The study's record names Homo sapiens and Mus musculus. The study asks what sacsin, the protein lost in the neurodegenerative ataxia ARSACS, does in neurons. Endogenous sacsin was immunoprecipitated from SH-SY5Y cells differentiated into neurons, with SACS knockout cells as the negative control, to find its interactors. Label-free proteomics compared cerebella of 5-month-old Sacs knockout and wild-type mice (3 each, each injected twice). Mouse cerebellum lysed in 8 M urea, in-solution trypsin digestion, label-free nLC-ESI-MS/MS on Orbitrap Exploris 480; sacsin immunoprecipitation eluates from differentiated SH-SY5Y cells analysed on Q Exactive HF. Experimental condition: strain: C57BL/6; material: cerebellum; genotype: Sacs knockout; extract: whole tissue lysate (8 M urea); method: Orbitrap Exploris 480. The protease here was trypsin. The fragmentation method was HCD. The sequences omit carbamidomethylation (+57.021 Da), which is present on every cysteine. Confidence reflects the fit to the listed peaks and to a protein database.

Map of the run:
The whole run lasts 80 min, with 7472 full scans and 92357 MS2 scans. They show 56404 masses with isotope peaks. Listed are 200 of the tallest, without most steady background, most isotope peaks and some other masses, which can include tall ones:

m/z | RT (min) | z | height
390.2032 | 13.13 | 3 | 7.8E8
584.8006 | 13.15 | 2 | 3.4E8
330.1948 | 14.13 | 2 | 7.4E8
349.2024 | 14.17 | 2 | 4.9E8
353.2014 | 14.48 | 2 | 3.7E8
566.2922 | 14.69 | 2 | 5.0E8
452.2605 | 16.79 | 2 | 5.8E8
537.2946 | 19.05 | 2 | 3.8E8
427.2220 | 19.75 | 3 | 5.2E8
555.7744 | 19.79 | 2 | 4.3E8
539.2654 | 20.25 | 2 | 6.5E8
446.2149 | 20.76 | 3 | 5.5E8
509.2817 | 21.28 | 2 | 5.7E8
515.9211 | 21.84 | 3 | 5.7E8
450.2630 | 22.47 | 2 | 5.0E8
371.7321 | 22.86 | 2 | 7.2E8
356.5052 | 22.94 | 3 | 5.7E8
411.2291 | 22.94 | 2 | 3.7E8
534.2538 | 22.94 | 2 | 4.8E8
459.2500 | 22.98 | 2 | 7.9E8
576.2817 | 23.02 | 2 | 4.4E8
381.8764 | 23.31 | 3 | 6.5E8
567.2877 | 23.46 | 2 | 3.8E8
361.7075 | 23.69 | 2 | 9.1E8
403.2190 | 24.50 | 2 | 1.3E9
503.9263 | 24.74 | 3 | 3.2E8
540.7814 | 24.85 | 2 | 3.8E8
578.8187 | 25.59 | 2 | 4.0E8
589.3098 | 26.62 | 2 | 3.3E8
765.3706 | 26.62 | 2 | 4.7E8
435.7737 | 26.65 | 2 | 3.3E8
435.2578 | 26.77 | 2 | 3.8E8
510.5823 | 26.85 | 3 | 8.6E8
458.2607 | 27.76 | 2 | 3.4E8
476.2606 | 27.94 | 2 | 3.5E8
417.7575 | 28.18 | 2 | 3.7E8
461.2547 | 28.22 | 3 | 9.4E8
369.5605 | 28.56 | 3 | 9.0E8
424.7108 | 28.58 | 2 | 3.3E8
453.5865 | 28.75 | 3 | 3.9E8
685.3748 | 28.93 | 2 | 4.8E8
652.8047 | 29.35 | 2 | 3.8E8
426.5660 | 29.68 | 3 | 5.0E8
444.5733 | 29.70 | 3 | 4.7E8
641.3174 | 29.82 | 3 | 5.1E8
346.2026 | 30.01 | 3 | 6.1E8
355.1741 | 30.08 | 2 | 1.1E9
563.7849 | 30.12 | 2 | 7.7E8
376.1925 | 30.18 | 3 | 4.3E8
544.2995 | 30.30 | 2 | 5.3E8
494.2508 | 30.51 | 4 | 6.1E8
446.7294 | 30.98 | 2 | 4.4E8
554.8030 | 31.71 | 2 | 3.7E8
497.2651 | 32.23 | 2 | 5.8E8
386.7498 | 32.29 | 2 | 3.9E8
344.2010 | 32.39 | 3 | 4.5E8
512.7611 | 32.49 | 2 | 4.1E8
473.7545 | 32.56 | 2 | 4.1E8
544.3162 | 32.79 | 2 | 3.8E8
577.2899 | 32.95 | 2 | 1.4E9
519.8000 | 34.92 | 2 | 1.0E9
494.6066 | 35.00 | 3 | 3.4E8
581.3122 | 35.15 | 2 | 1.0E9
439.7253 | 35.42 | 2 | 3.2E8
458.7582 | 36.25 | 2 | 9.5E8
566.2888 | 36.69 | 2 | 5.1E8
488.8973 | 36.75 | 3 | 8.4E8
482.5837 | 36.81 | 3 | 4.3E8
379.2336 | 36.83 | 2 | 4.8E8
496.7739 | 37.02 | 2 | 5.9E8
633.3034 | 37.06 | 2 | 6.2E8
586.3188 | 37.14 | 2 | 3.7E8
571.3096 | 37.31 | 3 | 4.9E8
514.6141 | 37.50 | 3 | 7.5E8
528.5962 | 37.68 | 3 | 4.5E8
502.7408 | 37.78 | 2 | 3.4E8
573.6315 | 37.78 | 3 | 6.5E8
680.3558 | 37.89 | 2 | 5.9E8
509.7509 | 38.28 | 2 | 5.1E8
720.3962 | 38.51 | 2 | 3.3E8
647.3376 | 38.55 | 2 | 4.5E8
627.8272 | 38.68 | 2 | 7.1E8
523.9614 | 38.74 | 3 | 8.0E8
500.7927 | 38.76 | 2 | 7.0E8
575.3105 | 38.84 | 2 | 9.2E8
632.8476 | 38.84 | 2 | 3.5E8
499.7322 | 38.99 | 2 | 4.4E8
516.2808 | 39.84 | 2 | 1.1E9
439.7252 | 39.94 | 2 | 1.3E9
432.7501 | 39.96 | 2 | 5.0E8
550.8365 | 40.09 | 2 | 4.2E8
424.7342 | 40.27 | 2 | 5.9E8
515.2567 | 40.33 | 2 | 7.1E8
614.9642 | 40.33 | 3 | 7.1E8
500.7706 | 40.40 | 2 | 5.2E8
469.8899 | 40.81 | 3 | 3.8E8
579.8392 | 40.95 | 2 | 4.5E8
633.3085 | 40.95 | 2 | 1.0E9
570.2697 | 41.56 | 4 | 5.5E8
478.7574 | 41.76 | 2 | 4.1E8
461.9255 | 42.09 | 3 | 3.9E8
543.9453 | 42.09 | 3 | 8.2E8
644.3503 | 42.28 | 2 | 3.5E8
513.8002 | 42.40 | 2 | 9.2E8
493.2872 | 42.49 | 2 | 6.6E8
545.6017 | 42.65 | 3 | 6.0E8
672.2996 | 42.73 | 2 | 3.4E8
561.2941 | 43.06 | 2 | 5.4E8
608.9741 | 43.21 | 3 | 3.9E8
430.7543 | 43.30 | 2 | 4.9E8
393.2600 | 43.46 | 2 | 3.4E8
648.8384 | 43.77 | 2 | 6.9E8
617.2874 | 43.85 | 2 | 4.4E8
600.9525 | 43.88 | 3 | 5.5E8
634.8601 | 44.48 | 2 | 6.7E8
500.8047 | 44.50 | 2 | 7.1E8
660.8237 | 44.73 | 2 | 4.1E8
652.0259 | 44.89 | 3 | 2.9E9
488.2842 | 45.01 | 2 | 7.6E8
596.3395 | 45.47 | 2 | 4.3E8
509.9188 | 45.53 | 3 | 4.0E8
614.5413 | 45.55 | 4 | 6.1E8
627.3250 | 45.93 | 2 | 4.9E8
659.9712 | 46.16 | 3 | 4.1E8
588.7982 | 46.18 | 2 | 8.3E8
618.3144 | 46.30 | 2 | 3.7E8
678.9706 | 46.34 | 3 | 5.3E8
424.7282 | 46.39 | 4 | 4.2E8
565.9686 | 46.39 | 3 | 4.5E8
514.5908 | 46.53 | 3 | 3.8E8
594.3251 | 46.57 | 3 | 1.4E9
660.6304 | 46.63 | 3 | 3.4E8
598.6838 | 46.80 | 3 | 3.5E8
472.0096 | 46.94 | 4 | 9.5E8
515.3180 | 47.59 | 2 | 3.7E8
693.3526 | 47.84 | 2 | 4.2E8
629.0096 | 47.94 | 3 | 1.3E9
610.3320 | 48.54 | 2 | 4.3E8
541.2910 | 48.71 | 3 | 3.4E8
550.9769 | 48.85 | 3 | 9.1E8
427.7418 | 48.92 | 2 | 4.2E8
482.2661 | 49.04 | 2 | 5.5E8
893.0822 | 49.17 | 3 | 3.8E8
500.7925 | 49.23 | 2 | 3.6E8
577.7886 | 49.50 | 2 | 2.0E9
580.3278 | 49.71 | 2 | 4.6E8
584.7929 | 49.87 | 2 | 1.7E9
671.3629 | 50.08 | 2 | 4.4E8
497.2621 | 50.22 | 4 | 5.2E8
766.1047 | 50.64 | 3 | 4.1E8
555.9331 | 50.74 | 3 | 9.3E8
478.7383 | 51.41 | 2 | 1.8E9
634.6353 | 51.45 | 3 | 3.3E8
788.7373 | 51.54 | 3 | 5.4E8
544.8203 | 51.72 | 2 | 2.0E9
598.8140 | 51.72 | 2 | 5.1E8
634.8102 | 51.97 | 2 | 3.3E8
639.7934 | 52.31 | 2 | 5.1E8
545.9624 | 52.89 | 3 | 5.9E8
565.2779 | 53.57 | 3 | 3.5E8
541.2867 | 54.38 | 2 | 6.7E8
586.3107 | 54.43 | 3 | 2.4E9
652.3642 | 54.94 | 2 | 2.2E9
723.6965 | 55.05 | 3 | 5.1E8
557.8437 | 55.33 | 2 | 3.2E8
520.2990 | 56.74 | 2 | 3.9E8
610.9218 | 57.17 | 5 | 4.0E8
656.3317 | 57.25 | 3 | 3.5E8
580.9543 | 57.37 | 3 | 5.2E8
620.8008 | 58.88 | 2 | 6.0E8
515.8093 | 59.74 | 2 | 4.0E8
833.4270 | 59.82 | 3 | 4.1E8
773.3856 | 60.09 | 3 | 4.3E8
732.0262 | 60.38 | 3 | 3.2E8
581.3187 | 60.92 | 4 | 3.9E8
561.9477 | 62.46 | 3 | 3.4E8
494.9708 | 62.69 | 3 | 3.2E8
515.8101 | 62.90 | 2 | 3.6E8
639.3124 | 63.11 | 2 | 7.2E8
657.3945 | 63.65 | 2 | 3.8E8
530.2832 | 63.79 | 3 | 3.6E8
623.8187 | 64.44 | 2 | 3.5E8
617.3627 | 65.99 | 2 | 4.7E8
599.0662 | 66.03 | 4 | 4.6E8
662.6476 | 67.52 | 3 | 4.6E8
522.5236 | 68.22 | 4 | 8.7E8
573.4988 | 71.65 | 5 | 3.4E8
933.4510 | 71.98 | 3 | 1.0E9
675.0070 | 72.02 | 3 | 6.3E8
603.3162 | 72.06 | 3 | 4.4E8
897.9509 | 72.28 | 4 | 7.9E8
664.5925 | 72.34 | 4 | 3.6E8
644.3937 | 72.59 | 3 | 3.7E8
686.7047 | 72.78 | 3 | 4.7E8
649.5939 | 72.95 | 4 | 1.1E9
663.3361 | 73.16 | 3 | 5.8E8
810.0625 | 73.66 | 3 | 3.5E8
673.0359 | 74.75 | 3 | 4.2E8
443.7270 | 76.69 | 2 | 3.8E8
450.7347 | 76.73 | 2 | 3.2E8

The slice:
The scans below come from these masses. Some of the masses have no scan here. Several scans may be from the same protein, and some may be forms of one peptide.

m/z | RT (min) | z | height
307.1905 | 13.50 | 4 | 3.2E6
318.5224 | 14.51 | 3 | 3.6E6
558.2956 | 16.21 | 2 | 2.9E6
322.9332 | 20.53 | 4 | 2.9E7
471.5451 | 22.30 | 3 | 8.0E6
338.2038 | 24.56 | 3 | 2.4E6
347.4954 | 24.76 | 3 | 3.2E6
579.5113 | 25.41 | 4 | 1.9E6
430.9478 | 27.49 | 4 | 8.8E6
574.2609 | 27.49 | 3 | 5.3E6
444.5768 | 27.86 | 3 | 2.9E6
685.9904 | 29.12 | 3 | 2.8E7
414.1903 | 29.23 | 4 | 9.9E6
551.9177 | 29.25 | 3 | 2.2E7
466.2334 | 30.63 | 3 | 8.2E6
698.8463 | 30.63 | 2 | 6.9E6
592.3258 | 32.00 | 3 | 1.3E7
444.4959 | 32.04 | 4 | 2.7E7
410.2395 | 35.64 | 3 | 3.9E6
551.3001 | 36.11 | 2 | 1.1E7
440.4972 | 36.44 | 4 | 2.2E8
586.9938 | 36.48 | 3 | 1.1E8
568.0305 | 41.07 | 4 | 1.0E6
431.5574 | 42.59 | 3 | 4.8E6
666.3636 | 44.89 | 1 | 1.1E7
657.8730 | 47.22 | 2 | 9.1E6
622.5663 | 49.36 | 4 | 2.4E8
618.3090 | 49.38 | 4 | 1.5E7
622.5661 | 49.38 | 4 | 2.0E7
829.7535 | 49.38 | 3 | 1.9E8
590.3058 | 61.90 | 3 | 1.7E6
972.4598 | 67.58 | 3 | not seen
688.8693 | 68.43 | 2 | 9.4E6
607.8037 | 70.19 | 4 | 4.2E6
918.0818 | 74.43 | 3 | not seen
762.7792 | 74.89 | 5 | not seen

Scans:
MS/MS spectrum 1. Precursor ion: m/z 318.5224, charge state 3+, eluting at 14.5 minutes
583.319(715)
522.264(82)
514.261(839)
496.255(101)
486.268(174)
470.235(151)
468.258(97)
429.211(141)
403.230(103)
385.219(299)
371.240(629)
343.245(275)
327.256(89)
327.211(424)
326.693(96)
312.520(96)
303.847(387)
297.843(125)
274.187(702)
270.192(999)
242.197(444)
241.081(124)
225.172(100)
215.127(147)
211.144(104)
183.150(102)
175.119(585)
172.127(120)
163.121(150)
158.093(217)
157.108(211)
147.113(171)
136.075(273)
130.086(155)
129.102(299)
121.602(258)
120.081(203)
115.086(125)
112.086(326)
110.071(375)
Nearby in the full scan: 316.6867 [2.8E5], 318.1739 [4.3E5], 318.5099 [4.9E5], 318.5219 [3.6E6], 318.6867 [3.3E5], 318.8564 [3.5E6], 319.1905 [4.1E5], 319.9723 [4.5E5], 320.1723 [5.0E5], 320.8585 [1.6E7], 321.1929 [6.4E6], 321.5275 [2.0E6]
Potential peptides: {"RLTPT[Dehydrated]EVR": "fairly high"}
Annotated peaks: 175.119 (y1), 274.187 (y2), 403.230 (y3), 486.268 (y4), 583.319 (y5), 270.192 (b2), 371.240 (b3), 157.108 (y1-H2O), 158.093 (y1-NH3), 385.219 (y3-H2O), 468.258 (y4-H2O), 242.197 (a2), 343.245 (a3), 312.520 (precursor-H2O+++), 112.086 (imm R-NH3)

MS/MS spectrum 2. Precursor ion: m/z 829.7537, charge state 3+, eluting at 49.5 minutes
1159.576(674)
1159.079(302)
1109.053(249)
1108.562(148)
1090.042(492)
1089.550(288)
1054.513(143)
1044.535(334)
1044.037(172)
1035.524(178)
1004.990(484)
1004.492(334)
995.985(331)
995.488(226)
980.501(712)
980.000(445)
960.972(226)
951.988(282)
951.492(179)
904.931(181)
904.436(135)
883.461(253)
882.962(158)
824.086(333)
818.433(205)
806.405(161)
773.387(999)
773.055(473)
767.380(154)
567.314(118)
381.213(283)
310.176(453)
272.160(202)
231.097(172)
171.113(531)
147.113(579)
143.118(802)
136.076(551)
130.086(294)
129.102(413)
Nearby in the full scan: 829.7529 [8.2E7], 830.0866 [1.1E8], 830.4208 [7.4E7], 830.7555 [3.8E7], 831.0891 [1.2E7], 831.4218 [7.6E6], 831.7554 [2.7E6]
Potential peptides: {"AVTEQGHELSNEERNLLSVAYK": "high"}
Annotated peaks: 147.113 (y1), 310.176 (y2), 381.213 (y3), 567.314 (y5), 818.433 (y14++), 882.962 (y15++), 951.492 (y16++), 980.000 (y17++), 1044.037 (y18++), 1108.562 (y19++), 1159.079 (y20++), 773.055 (y20+++), 171.113 (b2), 272.160 (b3), 904.436 (b16++), 960.972 (b17++), 1004.492 (b18++), 1089.550 (b20++), 129.102 (y1-H2O), 130.086 (y1-NH3), 1035.524 (y18-NH3++), 995.488 (b18-H2O++), 995.985 (b18-NH3++), 143.118 (a2), 824.086 (precursor-NH3+++), 231.097 (internal-TE), 136.076 (imm Y), 773.387 (y20+++ isotope), 883.461 (y15++ isotope), 904.931 (b16++ isotope), 951.988 (y16++ isotope), 980.501 (y17++ isotope), 1004.990 (b18++ isotope), 1044.535 (y18++ isotope), 1159.576 (y20++ isotope)

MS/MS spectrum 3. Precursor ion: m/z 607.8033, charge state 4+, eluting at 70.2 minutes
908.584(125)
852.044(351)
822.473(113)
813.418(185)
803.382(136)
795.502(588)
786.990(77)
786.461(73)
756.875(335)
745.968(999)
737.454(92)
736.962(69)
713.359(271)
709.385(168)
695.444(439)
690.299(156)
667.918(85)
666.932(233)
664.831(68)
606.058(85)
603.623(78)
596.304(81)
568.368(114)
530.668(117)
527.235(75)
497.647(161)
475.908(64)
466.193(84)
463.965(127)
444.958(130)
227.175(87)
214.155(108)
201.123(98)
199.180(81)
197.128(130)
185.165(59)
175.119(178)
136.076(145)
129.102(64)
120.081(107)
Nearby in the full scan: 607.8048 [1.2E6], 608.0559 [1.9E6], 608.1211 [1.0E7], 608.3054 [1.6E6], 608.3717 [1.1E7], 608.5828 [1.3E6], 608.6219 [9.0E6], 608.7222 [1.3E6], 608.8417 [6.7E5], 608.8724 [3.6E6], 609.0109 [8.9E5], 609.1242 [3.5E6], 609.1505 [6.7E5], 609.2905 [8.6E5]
Potential peptides: {"HGQGFYLISPSEFERFSLSAR": "fairly high"}
Annotated peaks: 175.119 (y1), 664.831 (y11++), 713.359 (y12++), 475.908 (y12+++), 756.875 (y13++), 813.418 (y14++), 527.235 (b5), 690.299 (b6), 803.382 (b7), 120.081 (imm F), 136.076 (imm Y)

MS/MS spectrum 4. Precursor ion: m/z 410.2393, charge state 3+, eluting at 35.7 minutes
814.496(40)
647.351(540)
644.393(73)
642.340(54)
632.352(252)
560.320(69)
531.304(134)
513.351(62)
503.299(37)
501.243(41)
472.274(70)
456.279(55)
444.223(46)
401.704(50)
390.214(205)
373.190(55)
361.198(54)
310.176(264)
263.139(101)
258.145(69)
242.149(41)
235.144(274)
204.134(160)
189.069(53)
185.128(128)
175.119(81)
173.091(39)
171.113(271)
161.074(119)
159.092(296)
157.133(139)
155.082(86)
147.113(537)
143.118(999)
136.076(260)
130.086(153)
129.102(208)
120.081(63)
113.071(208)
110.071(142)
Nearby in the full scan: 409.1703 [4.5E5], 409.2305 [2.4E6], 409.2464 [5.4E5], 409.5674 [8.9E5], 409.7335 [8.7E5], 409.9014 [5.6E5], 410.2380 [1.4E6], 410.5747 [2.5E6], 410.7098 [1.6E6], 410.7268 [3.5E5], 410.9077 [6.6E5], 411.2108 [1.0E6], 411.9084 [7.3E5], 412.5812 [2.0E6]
Potential peptides: no peptide assigned

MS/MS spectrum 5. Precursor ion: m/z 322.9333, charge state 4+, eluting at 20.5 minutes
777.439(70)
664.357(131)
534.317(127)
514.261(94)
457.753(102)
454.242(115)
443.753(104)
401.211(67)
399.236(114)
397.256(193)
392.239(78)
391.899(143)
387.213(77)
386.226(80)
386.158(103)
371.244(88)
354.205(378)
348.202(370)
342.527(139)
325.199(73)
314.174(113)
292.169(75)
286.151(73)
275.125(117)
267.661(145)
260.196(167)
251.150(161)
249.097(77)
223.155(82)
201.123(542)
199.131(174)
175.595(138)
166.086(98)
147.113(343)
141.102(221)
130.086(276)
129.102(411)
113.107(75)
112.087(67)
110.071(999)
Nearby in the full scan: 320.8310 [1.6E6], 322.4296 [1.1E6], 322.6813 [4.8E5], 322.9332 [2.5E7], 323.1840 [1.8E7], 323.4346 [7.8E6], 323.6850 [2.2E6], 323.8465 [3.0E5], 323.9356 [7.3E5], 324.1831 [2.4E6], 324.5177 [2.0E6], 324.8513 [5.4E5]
Potential peptides: {"DLREIQHHLK": "high"}
Annotated peaks: 147.113 (y1), 260.196 (y2), 397.256 (y3), 199.131 (y3++), 534.317 (y4), 267.661 (y4++), 354.205 (y8+++), 391.899 (y9+++), 514.261 (b4), 314.174 (b5++), 129.102 (y1-H2O), 130.086 (y1-NH3), 201.123 (a2), 223.155 (internal-HL-CO), 251.150 (internal-HL), 275.125 (internal-HH), 286.151 (internal-RE), 399.236 (internal-LRE), 110.071 (imm H), 112.087 (imm R-NH3)

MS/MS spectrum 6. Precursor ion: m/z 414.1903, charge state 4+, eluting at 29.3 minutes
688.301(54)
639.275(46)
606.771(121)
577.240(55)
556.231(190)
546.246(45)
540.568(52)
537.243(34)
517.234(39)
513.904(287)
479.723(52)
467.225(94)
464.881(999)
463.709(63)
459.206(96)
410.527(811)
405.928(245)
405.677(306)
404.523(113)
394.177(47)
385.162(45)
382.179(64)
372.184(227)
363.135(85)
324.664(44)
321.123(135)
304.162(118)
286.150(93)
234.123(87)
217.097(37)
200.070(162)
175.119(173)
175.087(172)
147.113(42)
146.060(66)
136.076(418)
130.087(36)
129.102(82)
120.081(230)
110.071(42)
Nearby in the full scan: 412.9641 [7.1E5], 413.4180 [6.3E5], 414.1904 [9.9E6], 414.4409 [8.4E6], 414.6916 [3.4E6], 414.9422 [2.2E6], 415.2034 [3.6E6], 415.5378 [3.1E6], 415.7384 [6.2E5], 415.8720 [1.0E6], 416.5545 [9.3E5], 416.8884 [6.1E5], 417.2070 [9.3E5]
Potential peptides: {"NFYDRYRGDYER": "high"}
Annotated peaks: 175.119 (y1), 304.162 (y2), 467.225 (y3), 639.275 (y5), 479.723 (y7++), 372.184 (y8+++), 410.527 (y9+++), 464.881 (y10+++), 513.904 (y11+++), 286.150 (y2-H2O), 606.771 (y9-NH3++), 688.301 (y10-NH3++), 234.123 (a2), 120.081 (imm F), 136.076 (imm Y)

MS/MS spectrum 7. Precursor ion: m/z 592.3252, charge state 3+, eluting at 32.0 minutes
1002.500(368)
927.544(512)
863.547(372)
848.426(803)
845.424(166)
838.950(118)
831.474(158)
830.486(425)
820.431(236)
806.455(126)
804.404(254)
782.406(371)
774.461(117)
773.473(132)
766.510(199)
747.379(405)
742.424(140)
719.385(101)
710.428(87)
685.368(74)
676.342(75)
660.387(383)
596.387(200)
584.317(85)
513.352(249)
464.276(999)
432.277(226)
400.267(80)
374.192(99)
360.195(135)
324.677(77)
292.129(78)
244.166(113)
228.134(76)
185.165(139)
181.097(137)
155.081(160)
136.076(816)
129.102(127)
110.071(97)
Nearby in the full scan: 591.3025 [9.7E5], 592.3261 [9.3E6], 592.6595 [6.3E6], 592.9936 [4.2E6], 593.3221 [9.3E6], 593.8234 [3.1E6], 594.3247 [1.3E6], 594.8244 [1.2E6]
Potential peptides: {"YQDRLATPGLM[Oxidation]IRPK": "high"}
Annotated peaks: 244.166 (y2), 400.267 (y3), 513.352 (y4), 660.387 (y5), 773.473 (y6), 830.486 (y7), 927.544 (y8), 464.276 (y8++), 742.424 (y13++), 806.455 (y14++), 292.129 (b2), 676.342 (b5), 747.379 (b6), 374.192 (b6++), 848.426 (b7), 1002.500 (b9), 129.102 (y1-H2O), 596.387 (y5-CH4SO), 863.547 (y8-CH4SO), 432.277 (y8-CH4SO++), 710.428 (y13-CH4SO++), 719.385 (a6), 820.431 (a7), 155.081 (internal-PG), 136.076 (imm Y)

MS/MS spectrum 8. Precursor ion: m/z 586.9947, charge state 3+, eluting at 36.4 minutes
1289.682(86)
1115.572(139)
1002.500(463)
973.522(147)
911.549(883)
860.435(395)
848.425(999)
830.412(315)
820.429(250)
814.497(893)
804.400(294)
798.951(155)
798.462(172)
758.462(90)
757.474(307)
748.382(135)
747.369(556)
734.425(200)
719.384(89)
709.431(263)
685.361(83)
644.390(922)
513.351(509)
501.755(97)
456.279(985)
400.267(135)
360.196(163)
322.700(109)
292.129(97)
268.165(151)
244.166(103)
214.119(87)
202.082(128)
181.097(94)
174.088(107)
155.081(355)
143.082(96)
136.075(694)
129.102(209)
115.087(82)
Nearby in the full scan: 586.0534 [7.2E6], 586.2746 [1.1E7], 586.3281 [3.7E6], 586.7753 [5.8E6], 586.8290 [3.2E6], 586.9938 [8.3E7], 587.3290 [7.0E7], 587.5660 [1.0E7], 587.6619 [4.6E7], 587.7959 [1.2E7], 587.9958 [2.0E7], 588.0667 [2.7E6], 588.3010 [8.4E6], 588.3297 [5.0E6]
Relative to scan 7, this peptide measures about 15.99 Da lighter. Shared peaks include scan 7's b2, b7, b9, y2, y3 and y4. Moved by the same mass, divided by the ion's charge: scan 7's y5 to 644.390, y6 to 757.474, y7 to 814.497, y8 to 911.549, y8++ to 456.279.
Potential peptides: {"YQDRLATPGLMIRPK": "high"}
Annotated peaks: 244.166 (y2), 400.267 (y3), 513.351 (y4), 644.390 (y5), 322.700 (y5++), 757.474 (y6), 814.497 (y7), 911.549 (y8), 456.279 (y8++), 734.425 (y13++), 798.462 (y14++), 292.129 (b2), 848.425 (b7), 1002.500 (b9), 501.755 (b9++), 129.102 (y1-H2O), 830.412 (b7-H2O), 820.429 (a7), 155.081 (internal-PG), 268.165 (internal-PGL), 136.075 (imm Y)

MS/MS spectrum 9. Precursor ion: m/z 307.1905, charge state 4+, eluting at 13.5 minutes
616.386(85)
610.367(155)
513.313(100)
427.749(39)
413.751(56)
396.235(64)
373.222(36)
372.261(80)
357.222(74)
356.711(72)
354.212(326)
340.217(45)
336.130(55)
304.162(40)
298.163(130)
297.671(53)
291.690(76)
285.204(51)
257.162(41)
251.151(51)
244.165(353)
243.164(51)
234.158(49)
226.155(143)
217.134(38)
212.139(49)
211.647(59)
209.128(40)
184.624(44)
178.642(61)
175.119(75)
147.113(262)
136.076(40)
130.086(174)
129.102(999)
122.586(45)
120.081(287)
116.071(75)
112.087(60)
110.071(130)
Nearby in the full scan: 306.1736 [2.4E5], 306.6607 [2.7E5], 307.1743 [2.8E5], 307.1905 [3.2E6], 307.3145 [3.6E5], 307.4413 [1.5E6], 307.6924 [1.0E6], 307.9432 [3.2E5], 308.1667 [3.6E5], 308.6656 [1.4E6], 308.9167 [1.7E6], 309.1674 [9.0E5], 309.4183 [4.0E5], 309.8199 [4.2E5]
Potential peptides: {"RKVEPPFKPK": "high"}
Annotated peaks: 147.113 (y1), 244.165 (y2), 122.586 (y2++), 372.261 (y3), 616.386 (y5), 357.222 (y6++), 285.204 (b2), 513.313 (b4), 257.162 (b4++), 610.367 (b5), 354.212 (b6++), 427.749 (b7++), 129.102 (y1-H2O), 130.086 (y1-NH3), 226.155 (y2-H2O), 373.222 (internal-PFK), 112.087 (imm R-NH3), 120.081 (imm F)

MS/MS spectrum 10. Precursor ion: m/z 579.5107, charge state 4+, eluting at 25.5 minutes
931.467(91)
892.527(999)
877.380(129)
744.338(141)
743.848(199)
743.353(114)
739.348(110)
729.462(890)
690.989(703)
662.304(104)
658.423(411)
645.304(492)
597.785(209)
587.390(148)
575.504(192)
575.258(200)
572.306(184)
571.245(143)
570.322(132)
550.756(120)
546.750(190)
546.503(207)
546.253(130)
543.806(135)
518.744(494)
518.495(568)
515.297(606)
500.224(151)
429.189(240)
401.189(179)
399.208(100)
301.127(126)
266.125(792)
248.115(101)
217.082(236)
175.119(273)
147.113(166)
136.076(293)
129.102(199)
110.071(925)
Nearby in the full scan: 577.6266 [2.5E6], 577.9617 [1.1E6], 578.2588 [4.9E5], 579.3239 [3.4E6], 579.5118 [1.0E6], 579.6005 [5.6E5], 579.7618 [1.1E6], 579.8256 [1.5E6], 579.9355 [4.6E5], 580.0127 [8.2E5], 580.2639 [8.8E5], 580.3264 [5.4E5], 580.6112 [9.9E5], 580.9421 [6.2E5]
Potential peptides: {"DEHGRAYYEFREEAYHSR": "fairly high"}
Annotated peaks: 175.119 (y1), 399.208 (y3), 597.785 (y9++), 662.304 (y10++), 743.848 (y11++), 645.304 (y15+++), 690.989 (y16+++), 518.495 (y16++++), 550.756 (y17++++), 877.380 (b14++), 744.338 (y6-H2O), 217.082 (a2), 575.258 (precursor-NH3++++), 110.071 (imm H), 136.076 (imm Y), 518.744 (y16++++ isotope), 575.504 (precursor-NH3++++ isotope)

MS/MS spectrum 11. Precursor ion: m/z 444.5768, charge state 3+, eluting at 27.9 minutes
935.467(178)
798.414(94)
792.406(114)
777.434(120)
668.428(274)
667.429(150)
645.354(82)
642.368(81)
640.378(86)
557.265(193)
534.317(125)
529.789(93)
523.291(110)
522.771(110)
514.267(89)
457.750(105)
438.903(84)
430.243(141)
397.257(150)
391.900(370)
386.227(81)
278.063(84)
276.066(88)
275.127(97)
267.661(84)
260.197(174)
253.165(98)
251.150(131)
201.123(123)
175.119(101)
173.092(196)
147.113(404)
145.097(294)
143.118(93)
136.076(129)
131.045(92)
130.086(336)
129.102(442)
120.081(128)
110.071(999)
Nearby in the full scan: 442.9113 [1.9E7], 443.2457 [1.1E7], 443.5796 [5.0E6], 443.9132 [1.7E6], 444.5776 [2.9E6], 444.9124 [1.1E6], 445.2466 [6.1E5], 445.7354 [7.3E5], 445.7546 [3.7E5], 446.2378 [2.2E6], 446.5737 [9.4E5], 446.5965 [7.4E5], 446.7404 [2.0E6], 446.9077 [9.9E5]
Against scan 5, this peptide measures about 43.00 Da heavier. Recurring here: that scan's y1, y2, y3, y4, y4++ and y9+++. Moved by the same mass: that scan's b4 to 557.265.
Potential peptides: {"[Carbamyl]-DLREIQHHLK": "medium"}
Annotated peaks: 147.113 (y1), 260.197 (y2), 397.257 (y3), 534.317 (y4), 267.661 (y4++), 391.900 (y9+++), 557.265 (b4), 798.414 (b6), 935.467 (b7), 129.102 (y1-H2O), 130.086 (y1-NH3), 645.354 (y5-NH3), 131.045 (a1), 438.903 (precursor-NH3+++), 251.150 (internal-HL), 275.127 (internal-HH), 110.071 (imm H)

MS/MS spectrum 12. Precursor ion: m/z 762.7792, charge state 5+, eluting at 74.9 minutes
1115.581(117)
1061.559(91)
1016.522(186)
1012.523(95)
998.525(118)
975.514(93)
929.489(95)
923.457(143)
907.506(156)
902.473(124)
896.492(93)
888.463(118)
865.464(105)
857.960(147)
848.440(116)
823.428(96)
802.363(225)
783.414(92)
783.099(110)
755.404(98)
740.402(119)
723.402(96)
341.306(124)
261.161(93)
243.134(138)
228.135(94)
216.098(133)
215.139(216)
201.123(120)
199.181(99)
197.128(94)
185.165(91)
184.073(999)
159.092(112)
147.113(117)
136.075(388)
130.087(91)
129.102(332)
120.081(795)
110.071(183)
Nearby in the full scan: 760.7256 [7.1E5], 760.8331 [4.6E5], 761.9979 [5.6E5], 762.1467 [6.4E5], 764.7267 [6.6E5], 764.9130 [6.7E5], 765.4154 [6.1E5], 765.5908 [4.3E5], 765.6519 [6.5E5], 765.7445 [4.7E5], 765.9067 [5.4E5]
Potential peptides: {"EIAESSM[Oxidation]FNLLEMDIEQVSQLSALVQAQLEYHK": "very low", "EIAESSMFNLLEM[Oxidation]DIEQVSQLSALVQAQLEYHK": "very low"}
Annotated peaks (best match): 147.113 (y1), 888.463 (y7), 1016.522 (y8), 1115.581 (y9), 857.960 (y15++), 907.506 (y16++), 243.134 (b2), 129.102 (y1-H2O), 130.087 (y1-NH3), 998.525 (y8-H2O), 215.139 (a2), 201.123 (internal-LS), 216.098 (internal-SQ), 228.135 (internal-NL), 110.071 (imm H), 120.081 (imm F), 136.075 (imm Y)

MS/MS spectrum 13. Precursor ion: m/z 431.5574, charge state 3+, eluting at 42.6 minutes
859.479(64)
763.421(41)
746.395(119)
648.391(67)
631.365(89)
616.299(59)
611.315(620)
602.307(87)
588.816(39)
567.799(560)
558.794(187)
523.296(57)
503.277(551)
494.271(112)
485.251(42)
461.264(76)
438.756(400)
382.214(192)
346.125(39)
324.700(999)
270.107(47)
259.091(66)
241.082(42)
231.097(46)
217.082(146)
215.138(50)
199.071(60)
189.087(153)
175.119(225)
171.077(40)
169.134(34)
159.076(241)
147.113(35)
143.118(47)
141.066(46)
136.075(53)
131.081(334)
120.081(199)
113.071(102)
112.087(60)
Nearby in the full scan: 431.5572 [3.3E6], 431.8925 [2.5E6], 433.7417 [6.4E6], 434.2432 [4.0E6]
Potential peptides: {"ASEELDGLFRR": "high"}
Annotated peaks: 175.119 (y1), 648.391 (y5), 324.700 (y5++), 763.421 (y6), 382.214 (y6++), 438.756 (y7++), 503.277 (y8++), 567.799 (y9++), 611.315 (y10++), 159.076 (b2), 461.264 (y3-NH3), 631.365 (y5-NH3), 746.395 (y6-NH3), 859.479 (y7-NH3), 494.271 (y8-H2O++), 558.794 (y9-H2O++), 602.307 (y10-H2O++), 141.066 (b2-H2O), 270.107 (b3-H2O), 131.081 (a2), 189.087 (internal-SE-CO), 199.071 (internal-SE-H2O), 217.082 (internal-SE), 231.097 (internal-EE-CO), 241.082 (internal-EE-H2O), 259.091 (internal-EE), 346.125 (internal-SEE), 112.087 (imm R-NH3), 120.081 (imm F)

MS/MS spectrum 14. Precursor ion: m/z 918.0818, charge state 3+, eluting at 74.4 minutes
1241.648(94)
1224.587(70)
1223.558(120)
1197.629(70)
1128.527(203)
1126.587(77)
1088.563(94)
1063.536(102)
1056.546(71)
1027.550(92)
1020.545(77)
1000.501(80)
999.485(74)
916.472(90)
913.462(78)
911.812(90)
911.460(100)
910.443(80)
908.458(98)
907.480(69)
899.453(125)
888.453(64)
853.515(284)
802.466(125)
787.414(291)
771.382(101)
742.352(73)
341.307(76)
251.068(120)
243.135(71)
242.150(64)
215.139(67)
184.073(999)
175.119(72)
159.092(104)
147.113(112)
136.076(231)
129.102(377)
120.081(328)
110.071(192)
Potential peptides: unknown

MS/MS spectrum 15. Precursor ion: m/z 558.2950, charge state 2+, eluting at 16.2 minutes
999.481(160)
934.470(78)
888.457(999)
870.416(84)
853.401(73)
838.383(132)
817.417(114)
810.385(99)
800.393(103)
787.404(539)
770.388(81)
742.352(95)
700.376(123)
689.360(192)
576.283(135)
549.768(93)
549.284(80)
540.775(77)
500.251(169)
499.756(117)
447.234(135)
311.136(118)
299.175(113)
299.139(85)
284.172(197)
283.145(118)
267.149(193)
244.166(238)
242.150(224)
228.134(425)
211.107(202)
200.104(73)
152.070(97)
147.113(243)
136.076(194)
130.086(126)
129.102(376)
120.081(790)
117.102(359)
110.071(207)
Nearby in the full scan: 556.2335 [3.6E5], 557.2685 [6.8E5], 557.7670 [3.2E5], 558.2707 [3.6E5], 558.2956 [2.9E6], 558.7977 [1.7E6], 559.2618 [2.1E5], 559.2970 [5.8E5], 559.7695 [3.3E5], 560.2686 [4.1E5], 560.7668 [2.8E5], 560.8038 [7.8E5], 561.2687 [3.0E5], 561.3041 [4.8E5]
Potential peptides: {"VQAQLEYHK": "high"}
Annotated peaks: 147.113 (y1), 284.172 (y2), 447.234 (y3), 576.283 (y4), 689.360 (y5), 817.417 (y6), 888.457 (y7), 228.134 (b2), 299.175 (b3), 129.102 (y1-H2O), 130.086 (y1-NH3), 267.149 (y2-NH3), 800.393 (y6-NH3), 999.481 (y8-NH3), 499.756 (y8-H2O++), 500.251 (y8-NH3++), 211.107 (b2-NH3), 549.284 (precursor-H2O++), 200.104 (internal-QA), 242.150 (internal-QL), 110.071 (imm H), 136.076 (imm Y)

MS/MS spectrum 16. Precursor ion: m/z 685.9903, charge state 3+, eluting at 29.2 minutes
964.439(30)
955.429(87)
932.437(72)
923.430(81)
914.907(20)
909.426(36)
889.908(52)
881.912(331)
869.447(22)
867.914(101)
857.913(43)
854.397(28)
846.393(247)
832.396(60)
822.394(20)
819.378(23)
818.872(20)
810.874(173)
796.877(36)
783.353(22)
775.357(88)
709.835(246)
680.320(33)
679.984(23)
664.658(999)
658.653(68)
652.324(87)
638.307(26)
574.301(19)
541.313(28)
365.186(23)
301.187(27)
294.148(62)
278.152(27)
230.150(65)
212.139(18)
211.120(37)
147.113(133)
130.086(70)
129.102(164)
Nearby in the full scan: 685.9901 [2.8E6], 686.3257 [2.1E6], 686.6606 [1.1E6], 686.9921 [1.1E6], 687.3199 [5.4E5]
Potential peptides: {"ARLAEQAERYDDMAAAM[Oxidation]K": "low", "ARLAEQAERYDDMASAMK": "low"}
Annotated peaks (best match): 147.113 (y1), 294.148 (y2), 365.186 (y3), 914.907 (y16++), 541.313 (b5), 869.447 (b8), 652.324 (b11++), 709.835 (b12++), 775.357 (b13++), 810.874 (b14++), 846.393 (b15++), 881.912 (b16++), 955.429 (b17++), 129.102 (y1-H2O), 130.086 (y1-NH3), 230.150 (y2-CH4SO), 301.187 (y3-CH4SO), 574.301 (y6-CH4SO), 211.120 (b2-NH3), 664.658 (precursor-CH4SO+++), 679.984 (precursor-H2O+++), 680.320 (precursor-NH3+++)

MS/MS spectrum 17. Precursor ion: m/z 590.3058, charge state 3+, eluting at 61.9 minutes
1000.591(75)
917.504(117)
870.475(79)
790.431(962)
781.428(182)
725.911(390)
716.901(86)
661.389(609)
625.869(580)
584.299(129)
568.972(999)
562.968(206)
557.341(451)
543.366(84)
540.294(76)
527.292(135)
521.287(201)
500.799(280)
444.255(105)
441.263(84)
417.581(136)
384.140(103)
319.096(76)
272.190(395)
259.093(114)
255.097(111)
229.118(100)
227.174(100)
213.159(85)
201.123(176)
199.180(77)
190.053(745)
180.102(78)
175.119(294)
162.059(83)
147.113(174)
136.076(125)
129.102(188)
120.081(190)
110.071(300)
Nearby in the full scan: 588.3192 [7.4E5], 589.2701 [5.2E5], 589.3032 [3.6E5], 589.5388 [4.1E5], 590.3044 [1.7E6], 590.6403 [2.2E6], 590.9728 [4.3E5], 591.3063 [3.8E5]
Potential peptides: {"[Acetyl]-M[Oxidation]EEAHLLSAADVLRR": "high"}
Annotated peaks: 175.119 (y1), 272.190 (y4++), 444.255 (y8++), 1000.591 (y9), 500.799 (y9++), 557.341 (y10++), 625.869 (y11++), 661.389 (y12++), 441.263 (y12+++), 725.911 (y13++), 790.431 (y14++), 527.292 (y14+++), 190.053 (b1), 319.096 (b2), 870.475 (y8-NH3), 716.901 (y13-H2O++), 781.428 (y14-H2O++), 255.097 (b2-CH4SO), 384.140 (b3-CH4SO), 162.059 (a1), 568.972 (precursor-CH4SO+++), 584.299 (precursor-H2O+++), 199.180 (internal-LL-CO), 201.123 (internal-LS), 213.159 (internal-VL), 227.174 (internal-LL), 259.093 (internal-EE), 110.071 (imm H)

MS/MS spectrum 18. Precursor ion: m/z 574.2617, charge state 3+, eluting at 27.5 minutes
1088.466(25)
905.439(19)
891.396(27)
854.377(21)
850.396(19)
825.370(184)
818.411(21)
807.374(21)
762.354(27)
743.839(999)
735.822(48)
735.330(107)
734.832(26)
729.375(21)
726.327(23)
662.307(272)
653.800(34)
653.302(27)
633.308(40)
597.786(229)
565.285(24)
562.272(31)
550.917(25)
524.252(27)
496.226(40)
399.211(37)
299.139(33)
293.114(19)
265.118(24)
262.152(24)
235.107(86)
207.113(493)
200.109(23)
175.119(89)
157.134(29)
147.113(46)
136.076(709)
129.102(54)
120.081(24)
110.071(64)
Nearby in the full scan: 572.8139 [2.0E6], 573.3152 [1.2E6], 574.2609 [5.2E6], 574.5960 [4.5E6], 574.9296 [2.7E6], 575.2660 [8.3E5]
Relative to scan 10, this peptide measures about 594.25 Da lighter. The peaks in common include that scan's y1, y3, y9++, y10++ and y11++.
Potential peptides: {"AYYEFREEAYHSR": "high"}
Annotated peaks: 175.119 (y1), 262.152 (y2), 399.211 (y3), 200.109 (y3++), 562.272 (y4), 633.308 (y5), 762.354 (y6), 891.396 (y7), 524.252 (y8++), 597.786 (y9++), 662.307 (y10++), 743.839 (y11++), 496.226 (y11+++), 825.370 (y12++), 235.107 (b2), 1088.466 (b8), 653.302 (y10-H2O++), 653.800 (y10-NH3++), 734.832 (y11-H2O++), 735.330 (y11-NH3++), 207.113 (a2), 265.118 (internal-YE-CO), 293.114 (internal-YE), 110.071 (imm H), 120.081 (imm F), 136.076 (imm Y)

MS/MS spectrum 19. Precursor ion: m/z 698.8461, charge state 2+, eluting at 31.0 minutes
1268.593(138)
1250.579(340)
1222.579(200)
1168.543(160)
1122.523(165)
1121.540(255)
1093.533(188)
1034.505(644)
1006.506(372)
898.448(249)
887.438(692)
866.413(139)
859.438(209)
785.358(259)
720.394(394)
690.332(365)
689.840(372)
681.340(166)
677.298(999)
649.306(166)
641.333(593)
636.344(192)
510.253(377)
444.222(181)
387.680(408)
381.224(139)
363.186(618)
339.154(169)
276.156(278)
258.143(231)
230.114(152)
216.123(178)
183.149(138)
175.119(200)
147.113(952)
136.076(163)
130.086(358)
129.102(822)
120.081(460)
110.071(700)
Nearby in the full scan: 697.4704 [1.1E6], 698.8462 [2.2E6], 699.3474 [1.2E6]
Potential peptides: {"DRYGGQPLFSEK": "high"}
Annotated peaks: 147.113 (y1), 276.156 (y2), 363.186 (y3), 510.253 (y4), 720.394 (y6), 641.333 (y11++), 677.298 (b6), 339.154 (b6++), 387.680 (b7++), 887.438 (b8), 444.222 (b8++), 1034.505 (b9), 1121.540 (b10), 1250.579 (b11), 129.102 (y1-H2O), 130.086 (y1-NH3), 258.143 (y2-H2O), 649.306 (a6), 859.438 (a8), 1006.506 (a9), 1222.579 (a11), 689.840 (precursor-H2O++), 690.332 (precursor-NH3++), 120.081 (imm F), 136.076 (imm Y)

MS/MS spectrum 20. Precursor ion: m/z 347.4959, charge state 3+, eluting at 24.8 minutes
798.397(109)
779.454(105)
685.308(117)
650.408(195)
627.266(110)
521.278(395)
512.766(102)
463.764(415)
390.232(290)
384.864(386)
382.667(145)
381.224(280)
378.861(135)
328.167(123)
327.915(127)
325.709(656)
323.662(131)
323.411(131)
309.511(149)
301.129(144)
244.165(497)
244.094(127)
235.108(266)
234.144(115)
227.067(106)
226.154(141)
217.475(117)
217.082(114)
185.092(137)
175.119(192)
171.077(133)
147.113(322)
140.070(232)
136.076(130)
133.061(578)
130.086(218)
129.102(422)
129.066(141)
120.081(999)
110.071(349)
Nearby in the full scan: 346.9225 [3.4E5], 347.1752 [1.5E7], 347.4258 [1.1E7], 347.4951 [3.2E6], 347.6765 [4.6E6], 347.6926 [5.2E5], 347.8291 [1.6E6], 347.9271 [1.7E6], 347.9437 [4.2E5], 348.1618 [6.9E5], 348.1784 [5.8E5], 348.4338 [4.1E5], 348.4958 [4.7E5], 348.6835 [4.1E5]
Potential peptides: {"LYHMMMSK": "fairly high"}
Annotated peaks: 147.113 (y1), 234.144 (y2), 627.266 (y5), 382.667 (y6++), 129.102 (y1-H2O), 130.086 (y1-NH3), 110.071 (imm H), 136.076 (imm Y)

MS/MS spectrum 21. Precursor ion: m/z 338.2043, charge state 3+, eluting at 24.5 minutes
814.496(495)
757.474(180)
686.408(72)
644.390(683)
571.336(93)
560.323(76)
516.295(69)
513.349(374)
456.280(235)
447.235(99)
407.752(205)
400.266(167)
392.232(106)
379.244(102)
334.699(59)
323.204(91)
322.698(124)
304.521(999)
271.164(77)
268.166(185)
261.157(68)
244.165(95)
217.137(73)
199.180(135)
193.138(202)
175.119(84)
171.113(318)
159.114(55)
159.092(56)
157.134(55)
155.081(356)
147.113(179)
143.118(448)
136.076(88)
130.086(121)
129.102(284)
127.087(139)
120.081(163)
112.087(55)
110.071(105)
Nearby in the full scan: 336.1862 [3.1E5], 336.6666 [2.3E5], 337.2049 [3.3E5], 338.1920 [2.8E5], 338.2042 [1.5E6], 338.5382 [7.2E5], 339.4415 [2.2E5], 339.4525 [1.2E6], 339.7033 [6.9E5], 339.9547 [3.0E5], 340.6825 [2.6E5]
Relative to scan 8, the neutral mass is about 746.37 Da lighter. Recurring here: scan 8's y2, y3, y4, y5, y5++, y6, y7 and y8++.
Potential peptides: {"TPGLMIRPK": "high"}
Annotated peaks: 147.113 (y1), 244.165 (y2), 400.266 (y3), 513.349 (y4), 644.390 (y5), 322.698 (y5++), 757.474 (y6), 379.244 (y6++), 814.496 (y7), 407.752 (y7++), 456.280 (y8++), 304.521 (y8+++), 129.102 (y1-H2O), 130.086 (y1-NH3), 171.113 (a2), 127.087 (internal-PG-CO), 155.081 (internal-PG), 268.166 (internal-PGL), 112.087 (imm R-NH3)

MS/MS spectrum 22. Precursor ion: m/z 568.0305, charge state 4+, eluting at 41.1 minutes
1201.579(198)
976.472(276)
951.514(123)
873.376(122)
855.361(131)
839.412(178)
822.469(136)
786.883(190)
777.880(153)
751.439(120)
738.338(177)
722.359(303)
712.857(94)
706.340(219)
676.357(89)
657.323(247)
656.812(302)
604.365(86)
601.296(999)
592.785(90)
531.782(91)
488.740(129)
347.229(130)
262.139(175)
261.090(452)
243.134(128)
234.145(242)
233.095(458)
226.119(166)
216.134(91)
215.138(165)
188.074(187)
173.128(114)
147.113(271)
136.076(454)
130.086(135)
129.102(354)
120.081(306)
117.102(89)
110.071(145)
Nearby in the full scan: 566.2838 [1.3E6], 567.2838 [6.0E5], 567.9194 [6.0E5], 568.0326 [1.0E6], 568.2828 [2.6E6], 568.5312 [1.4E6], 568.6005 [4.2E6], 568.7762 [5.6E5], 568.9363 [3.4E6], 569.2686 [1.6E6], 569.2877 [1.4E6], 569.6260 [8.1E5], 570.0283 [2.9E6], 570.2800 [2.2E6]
Potential peptides: {"QTT[Dehydrated]VSNSQQAYQEAFEISKK": "very low", "QT[Dehydrated]TVSNSQQAYQEAFEISKK": "very low", "QTTVS[Dehydrated]NSQQAYQEAFEISKK": "very low", "QTTVSNS[Dehydrated]QQAYQEAFEISKK": "very low"}
Annotated peaks (best match): 147.113 (y1), 604.365 (y5), 751.439 (y6), 822.469 (y7), 951.514 (y8), 129.102 (y1-H2O), 130.086 (y1-NH3), 531.782 (y9-NH3++), 712.857 (y12-NH3++), 120.081 (imm F), 136.076 (imm Y)

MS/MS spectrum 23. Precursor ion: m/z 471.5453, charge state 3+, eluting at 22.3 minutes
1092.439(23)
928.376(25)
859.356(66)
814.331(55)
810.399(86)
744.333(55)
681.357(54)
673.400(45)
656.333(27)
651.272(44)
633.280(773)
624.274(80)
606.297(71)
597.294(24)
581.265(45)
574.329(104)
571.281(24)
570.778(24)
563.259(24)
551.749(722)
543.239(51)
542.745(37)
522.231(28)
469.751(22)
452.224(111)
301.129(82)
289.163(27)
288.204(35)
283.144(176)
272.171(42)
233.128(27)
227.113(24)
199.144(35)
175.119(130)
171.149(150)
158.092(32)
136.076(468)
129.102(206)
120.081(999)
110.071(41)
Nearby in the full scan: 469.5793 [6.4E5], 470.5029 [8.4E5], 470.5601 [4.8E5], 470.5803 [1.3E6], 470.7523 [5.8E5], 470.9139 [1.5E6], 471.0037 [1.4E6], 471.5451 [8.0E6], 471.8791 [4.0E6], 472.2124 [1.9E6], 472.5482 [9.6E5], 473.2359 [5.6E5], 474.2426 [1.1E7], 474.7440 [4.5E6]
Potential peptides: {"FYSRDYEYNR": "high"}
Annotated peaks: 175.119 (y1), 289.163 (y2), 452.224 (y3), 581.265 (y4), 744.333 (y5), 859.356 (y6), 551.749 (y8++), 633.280 (y9++), 158.092 (y1-NH3), 563.259 (y4-H2O), 542.745 (y8-H2O++), 543.239 (y8-NH3++), 624.274 (y9-H2O++), 283.144 (a2), 522.231 (internal-YSRD), 120.081 (imm F), 136.076 (imm Y)

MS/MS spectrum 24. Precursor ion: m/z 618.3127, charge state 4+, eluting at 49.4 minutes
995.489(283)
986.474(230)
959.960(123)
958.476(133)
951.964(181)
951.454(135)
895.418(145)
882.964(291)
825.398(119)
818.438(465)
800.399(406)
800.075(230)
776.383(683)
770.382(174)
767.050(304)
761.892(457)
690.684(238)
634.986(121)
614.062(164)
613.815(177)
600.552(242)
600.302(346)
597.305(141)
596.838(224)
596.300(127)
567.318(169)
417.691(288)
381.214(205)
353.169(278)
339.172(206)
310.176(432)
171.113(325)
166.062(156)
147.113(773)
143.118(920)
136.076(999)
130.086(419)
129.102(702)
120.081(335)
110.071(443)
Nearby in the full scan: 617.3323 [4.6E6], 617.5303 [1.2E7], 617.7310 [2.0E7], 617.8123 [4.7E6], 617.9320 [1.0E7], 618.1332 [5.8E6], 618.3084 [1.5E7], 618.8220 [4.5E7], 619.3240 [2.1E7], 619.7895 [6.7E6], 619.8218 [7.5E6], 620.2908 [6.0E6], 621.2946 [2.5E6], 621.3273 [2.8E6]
Relative to scan 2, the neutral mass is about 17.02 Da lighter. Shared peaks include scan 2's b2, y1, y2, y3, y5, y14++ and y15++.
Potential peptides: {"AVTEQ[Ammonia-loss]GHELSNEERNLLSVAYK": "medium"}
Annotated peaks: 147.113 (y1), 310.176 (y2), 381.214 (y3), 567.318 (y5), 596.838 (y10++), 761.892 (y13++), 818.438 (y14++), 882.964 (y15++), 690.684 (y18+++), 800.399 (y21+++), 600.552 (y21++++), 171.113 (b2), 129.102 (y1-H2O), 130.086 (y1-NH3), 143.118 (a2), 613.815 (precursor-H2O++++), 110.071 (imm H), 136.076 (imm Y), 614.062 (precursor-H2O++++ isotope)

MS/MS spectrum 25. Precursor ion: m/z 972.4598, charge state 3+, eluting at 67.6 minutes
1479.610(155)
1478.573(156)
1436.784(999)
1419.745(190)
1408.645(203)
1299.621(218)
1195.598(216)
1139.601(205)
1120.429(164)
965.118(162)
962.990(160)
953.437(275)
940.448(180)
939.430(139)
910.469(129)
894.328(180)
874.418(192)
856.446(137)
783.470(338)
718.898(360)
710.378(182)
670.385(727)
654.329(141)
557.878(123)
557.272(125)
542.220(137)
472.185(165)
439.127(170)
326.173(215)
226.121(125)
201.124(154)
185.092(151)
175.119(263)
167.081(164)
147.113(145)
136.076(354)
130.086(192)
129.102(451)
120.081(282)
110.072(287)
Potential peptides: {"CYDSPPSSPEMNIPSLNNQLPVDAIR isolated at M+1": "medium", "CYDSPPSSPEMN[Deamidated]IPSLNNQLPVDAIR": "very low"}
Annotated peaks (best match): 175.119 (y1), 670.385 (y6), 783.470 (y7), 1436.784 (y13), 718.898 (y13++), 439.127 (b3), 894.328 (b8), 1120.429 (b10), 1419.745 (y13-NH3), 710.378 (y13-NH3++), 167.081 (internal-SP-H2O), 185.092 (internal-SP), 201.124 (internal-SL), 472.185 (internal-PEMN), 136.076 (imm Y)

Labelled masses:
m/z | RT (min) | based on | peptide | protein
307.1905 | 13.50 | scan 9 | RKVEPPFKPK | Prkcd
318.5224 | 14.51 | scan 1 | RLTPT[Dehydrated]EVR | Psma2
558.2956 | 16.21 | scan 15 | VQAQLEYHK | Sh3gl2
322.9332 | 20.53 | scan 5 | DLREIQHHLK | Sh3gl2
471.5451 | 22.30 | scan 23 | FYSRDYEYNR | Hnrnpul2
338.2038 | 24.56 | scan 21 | TPGLMIRPK | Atp1b2
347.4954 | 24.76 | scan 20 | LYHMMMSK | Prex1
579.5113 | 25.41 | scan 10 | DEHGRAYYEFREEAYHSR | Hnrnpul2
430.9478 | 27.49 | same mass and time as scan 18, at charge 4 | AYYEFREEAYHSR | Hnrnpul2
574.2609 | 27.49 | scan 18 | AYYEFREEAYHSR | Hnrnpul2
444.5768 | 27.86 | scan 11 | [Carbamyl]-DLREIQHHLK (uncertain) | Sh3gl2, if the peptide is right
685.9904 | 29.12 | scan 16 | ARLAEQAERYDDMAAAM[Oxidation]K (only a guess) | Ywhag, if the peptide is right
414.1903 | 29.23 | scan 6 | NFYDRYRGDYER | Hnrnpul2
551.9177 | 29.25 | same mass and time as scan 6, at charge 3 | NFYDRYRGDYER | Hnrnpul2
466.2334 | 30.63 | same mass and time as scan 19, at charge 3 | DRYGGQPLFSEK | Hnrnpul2
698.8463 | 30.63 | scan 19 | DRYGGQPLFSEK | Hnrnpul2
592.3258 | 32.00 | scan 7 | YQDRLATPGLM[Oxidation]IRPK | Atp1b2
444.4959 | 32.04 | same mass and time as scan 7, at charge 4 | YQDRLATPGLM[Oxidation]IRPK | Atp1b2
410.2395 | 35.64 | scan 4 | unlabelled | -
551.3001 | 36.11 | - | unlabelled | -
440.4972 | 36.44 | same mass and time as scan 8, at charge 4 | YQDRLATPGLMIRPK | Atp1b2
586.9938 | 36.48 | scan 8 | YQDRLATPGLMIRPK | Atp1b2
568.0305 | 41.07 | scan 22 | QTT[Dehydrated]VSNSQQAYQEAFEISKK (only a guess) | Ywhab, if the peptide is right
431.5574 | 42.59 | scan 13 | ASEELDGLFRR | Mef2d
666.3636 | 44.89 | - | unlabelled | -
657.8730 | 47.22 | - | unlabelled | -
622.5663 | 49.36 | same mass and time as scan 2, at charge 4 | AVTEQGHELSNEERNLLSVAYK | Ywhab
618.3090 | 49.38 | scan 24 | AVTEQ[Ammonia-loss]GHELSNEERNLLSVAYK (uncertain) | Ywhab, if the peptide is right
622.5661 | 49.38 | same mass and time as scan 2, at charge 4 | AVTEQGHELSNEERNLLSVAYK | Ywhab
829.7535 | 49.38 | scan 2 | AVTEQGHELSNEERNLLSVAYK | Ywhab
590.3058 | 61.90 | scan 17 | [Acetyl]-M[Oxidation]EEAHLLSAADVLRR | Atp2a3
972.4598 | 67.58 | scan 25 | CYDSPPSSPEMNIPSLNNQLPVDAIR isolated at M+1 (uncertain) | Pals2
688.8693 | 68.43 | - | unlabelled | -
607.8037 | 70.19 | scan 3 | HGQGFYLISPSEFERFSLSAR | Llgl1
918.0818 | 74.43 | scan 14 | unlabelled | -
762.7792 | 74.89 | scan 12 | EIAESSM[Oxidation]FNLLEMDIEQVSQLSALVQAQLEYHK (only a guess) | Sh3gl2, if the peptide is right

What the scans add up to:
- Scans 5 and 15: 2 peptides of Endophilin-A1 (Sh3gl2, Q62420). These scans cover residues 150-159 and 219-227 of its 352 residues. Scans 11 and 12 may belong here too.
- Scans 6, 10, 18, 19 and 23: 5 peptides of Heterogeneous nuclear ribonucleoprotein U-like protein 2 (Hnrnpul2, Q00PI9). These scans cover residues 206-223, 260-271 and 687-708 of its 745 residues.
- Scans 7, 8 and 21: 2 peptides of Sodium/potassium-transporting ATPase subunit beta-2 (Atp1b2, P14231). These scans cover residues 73-87 of its 290 residues.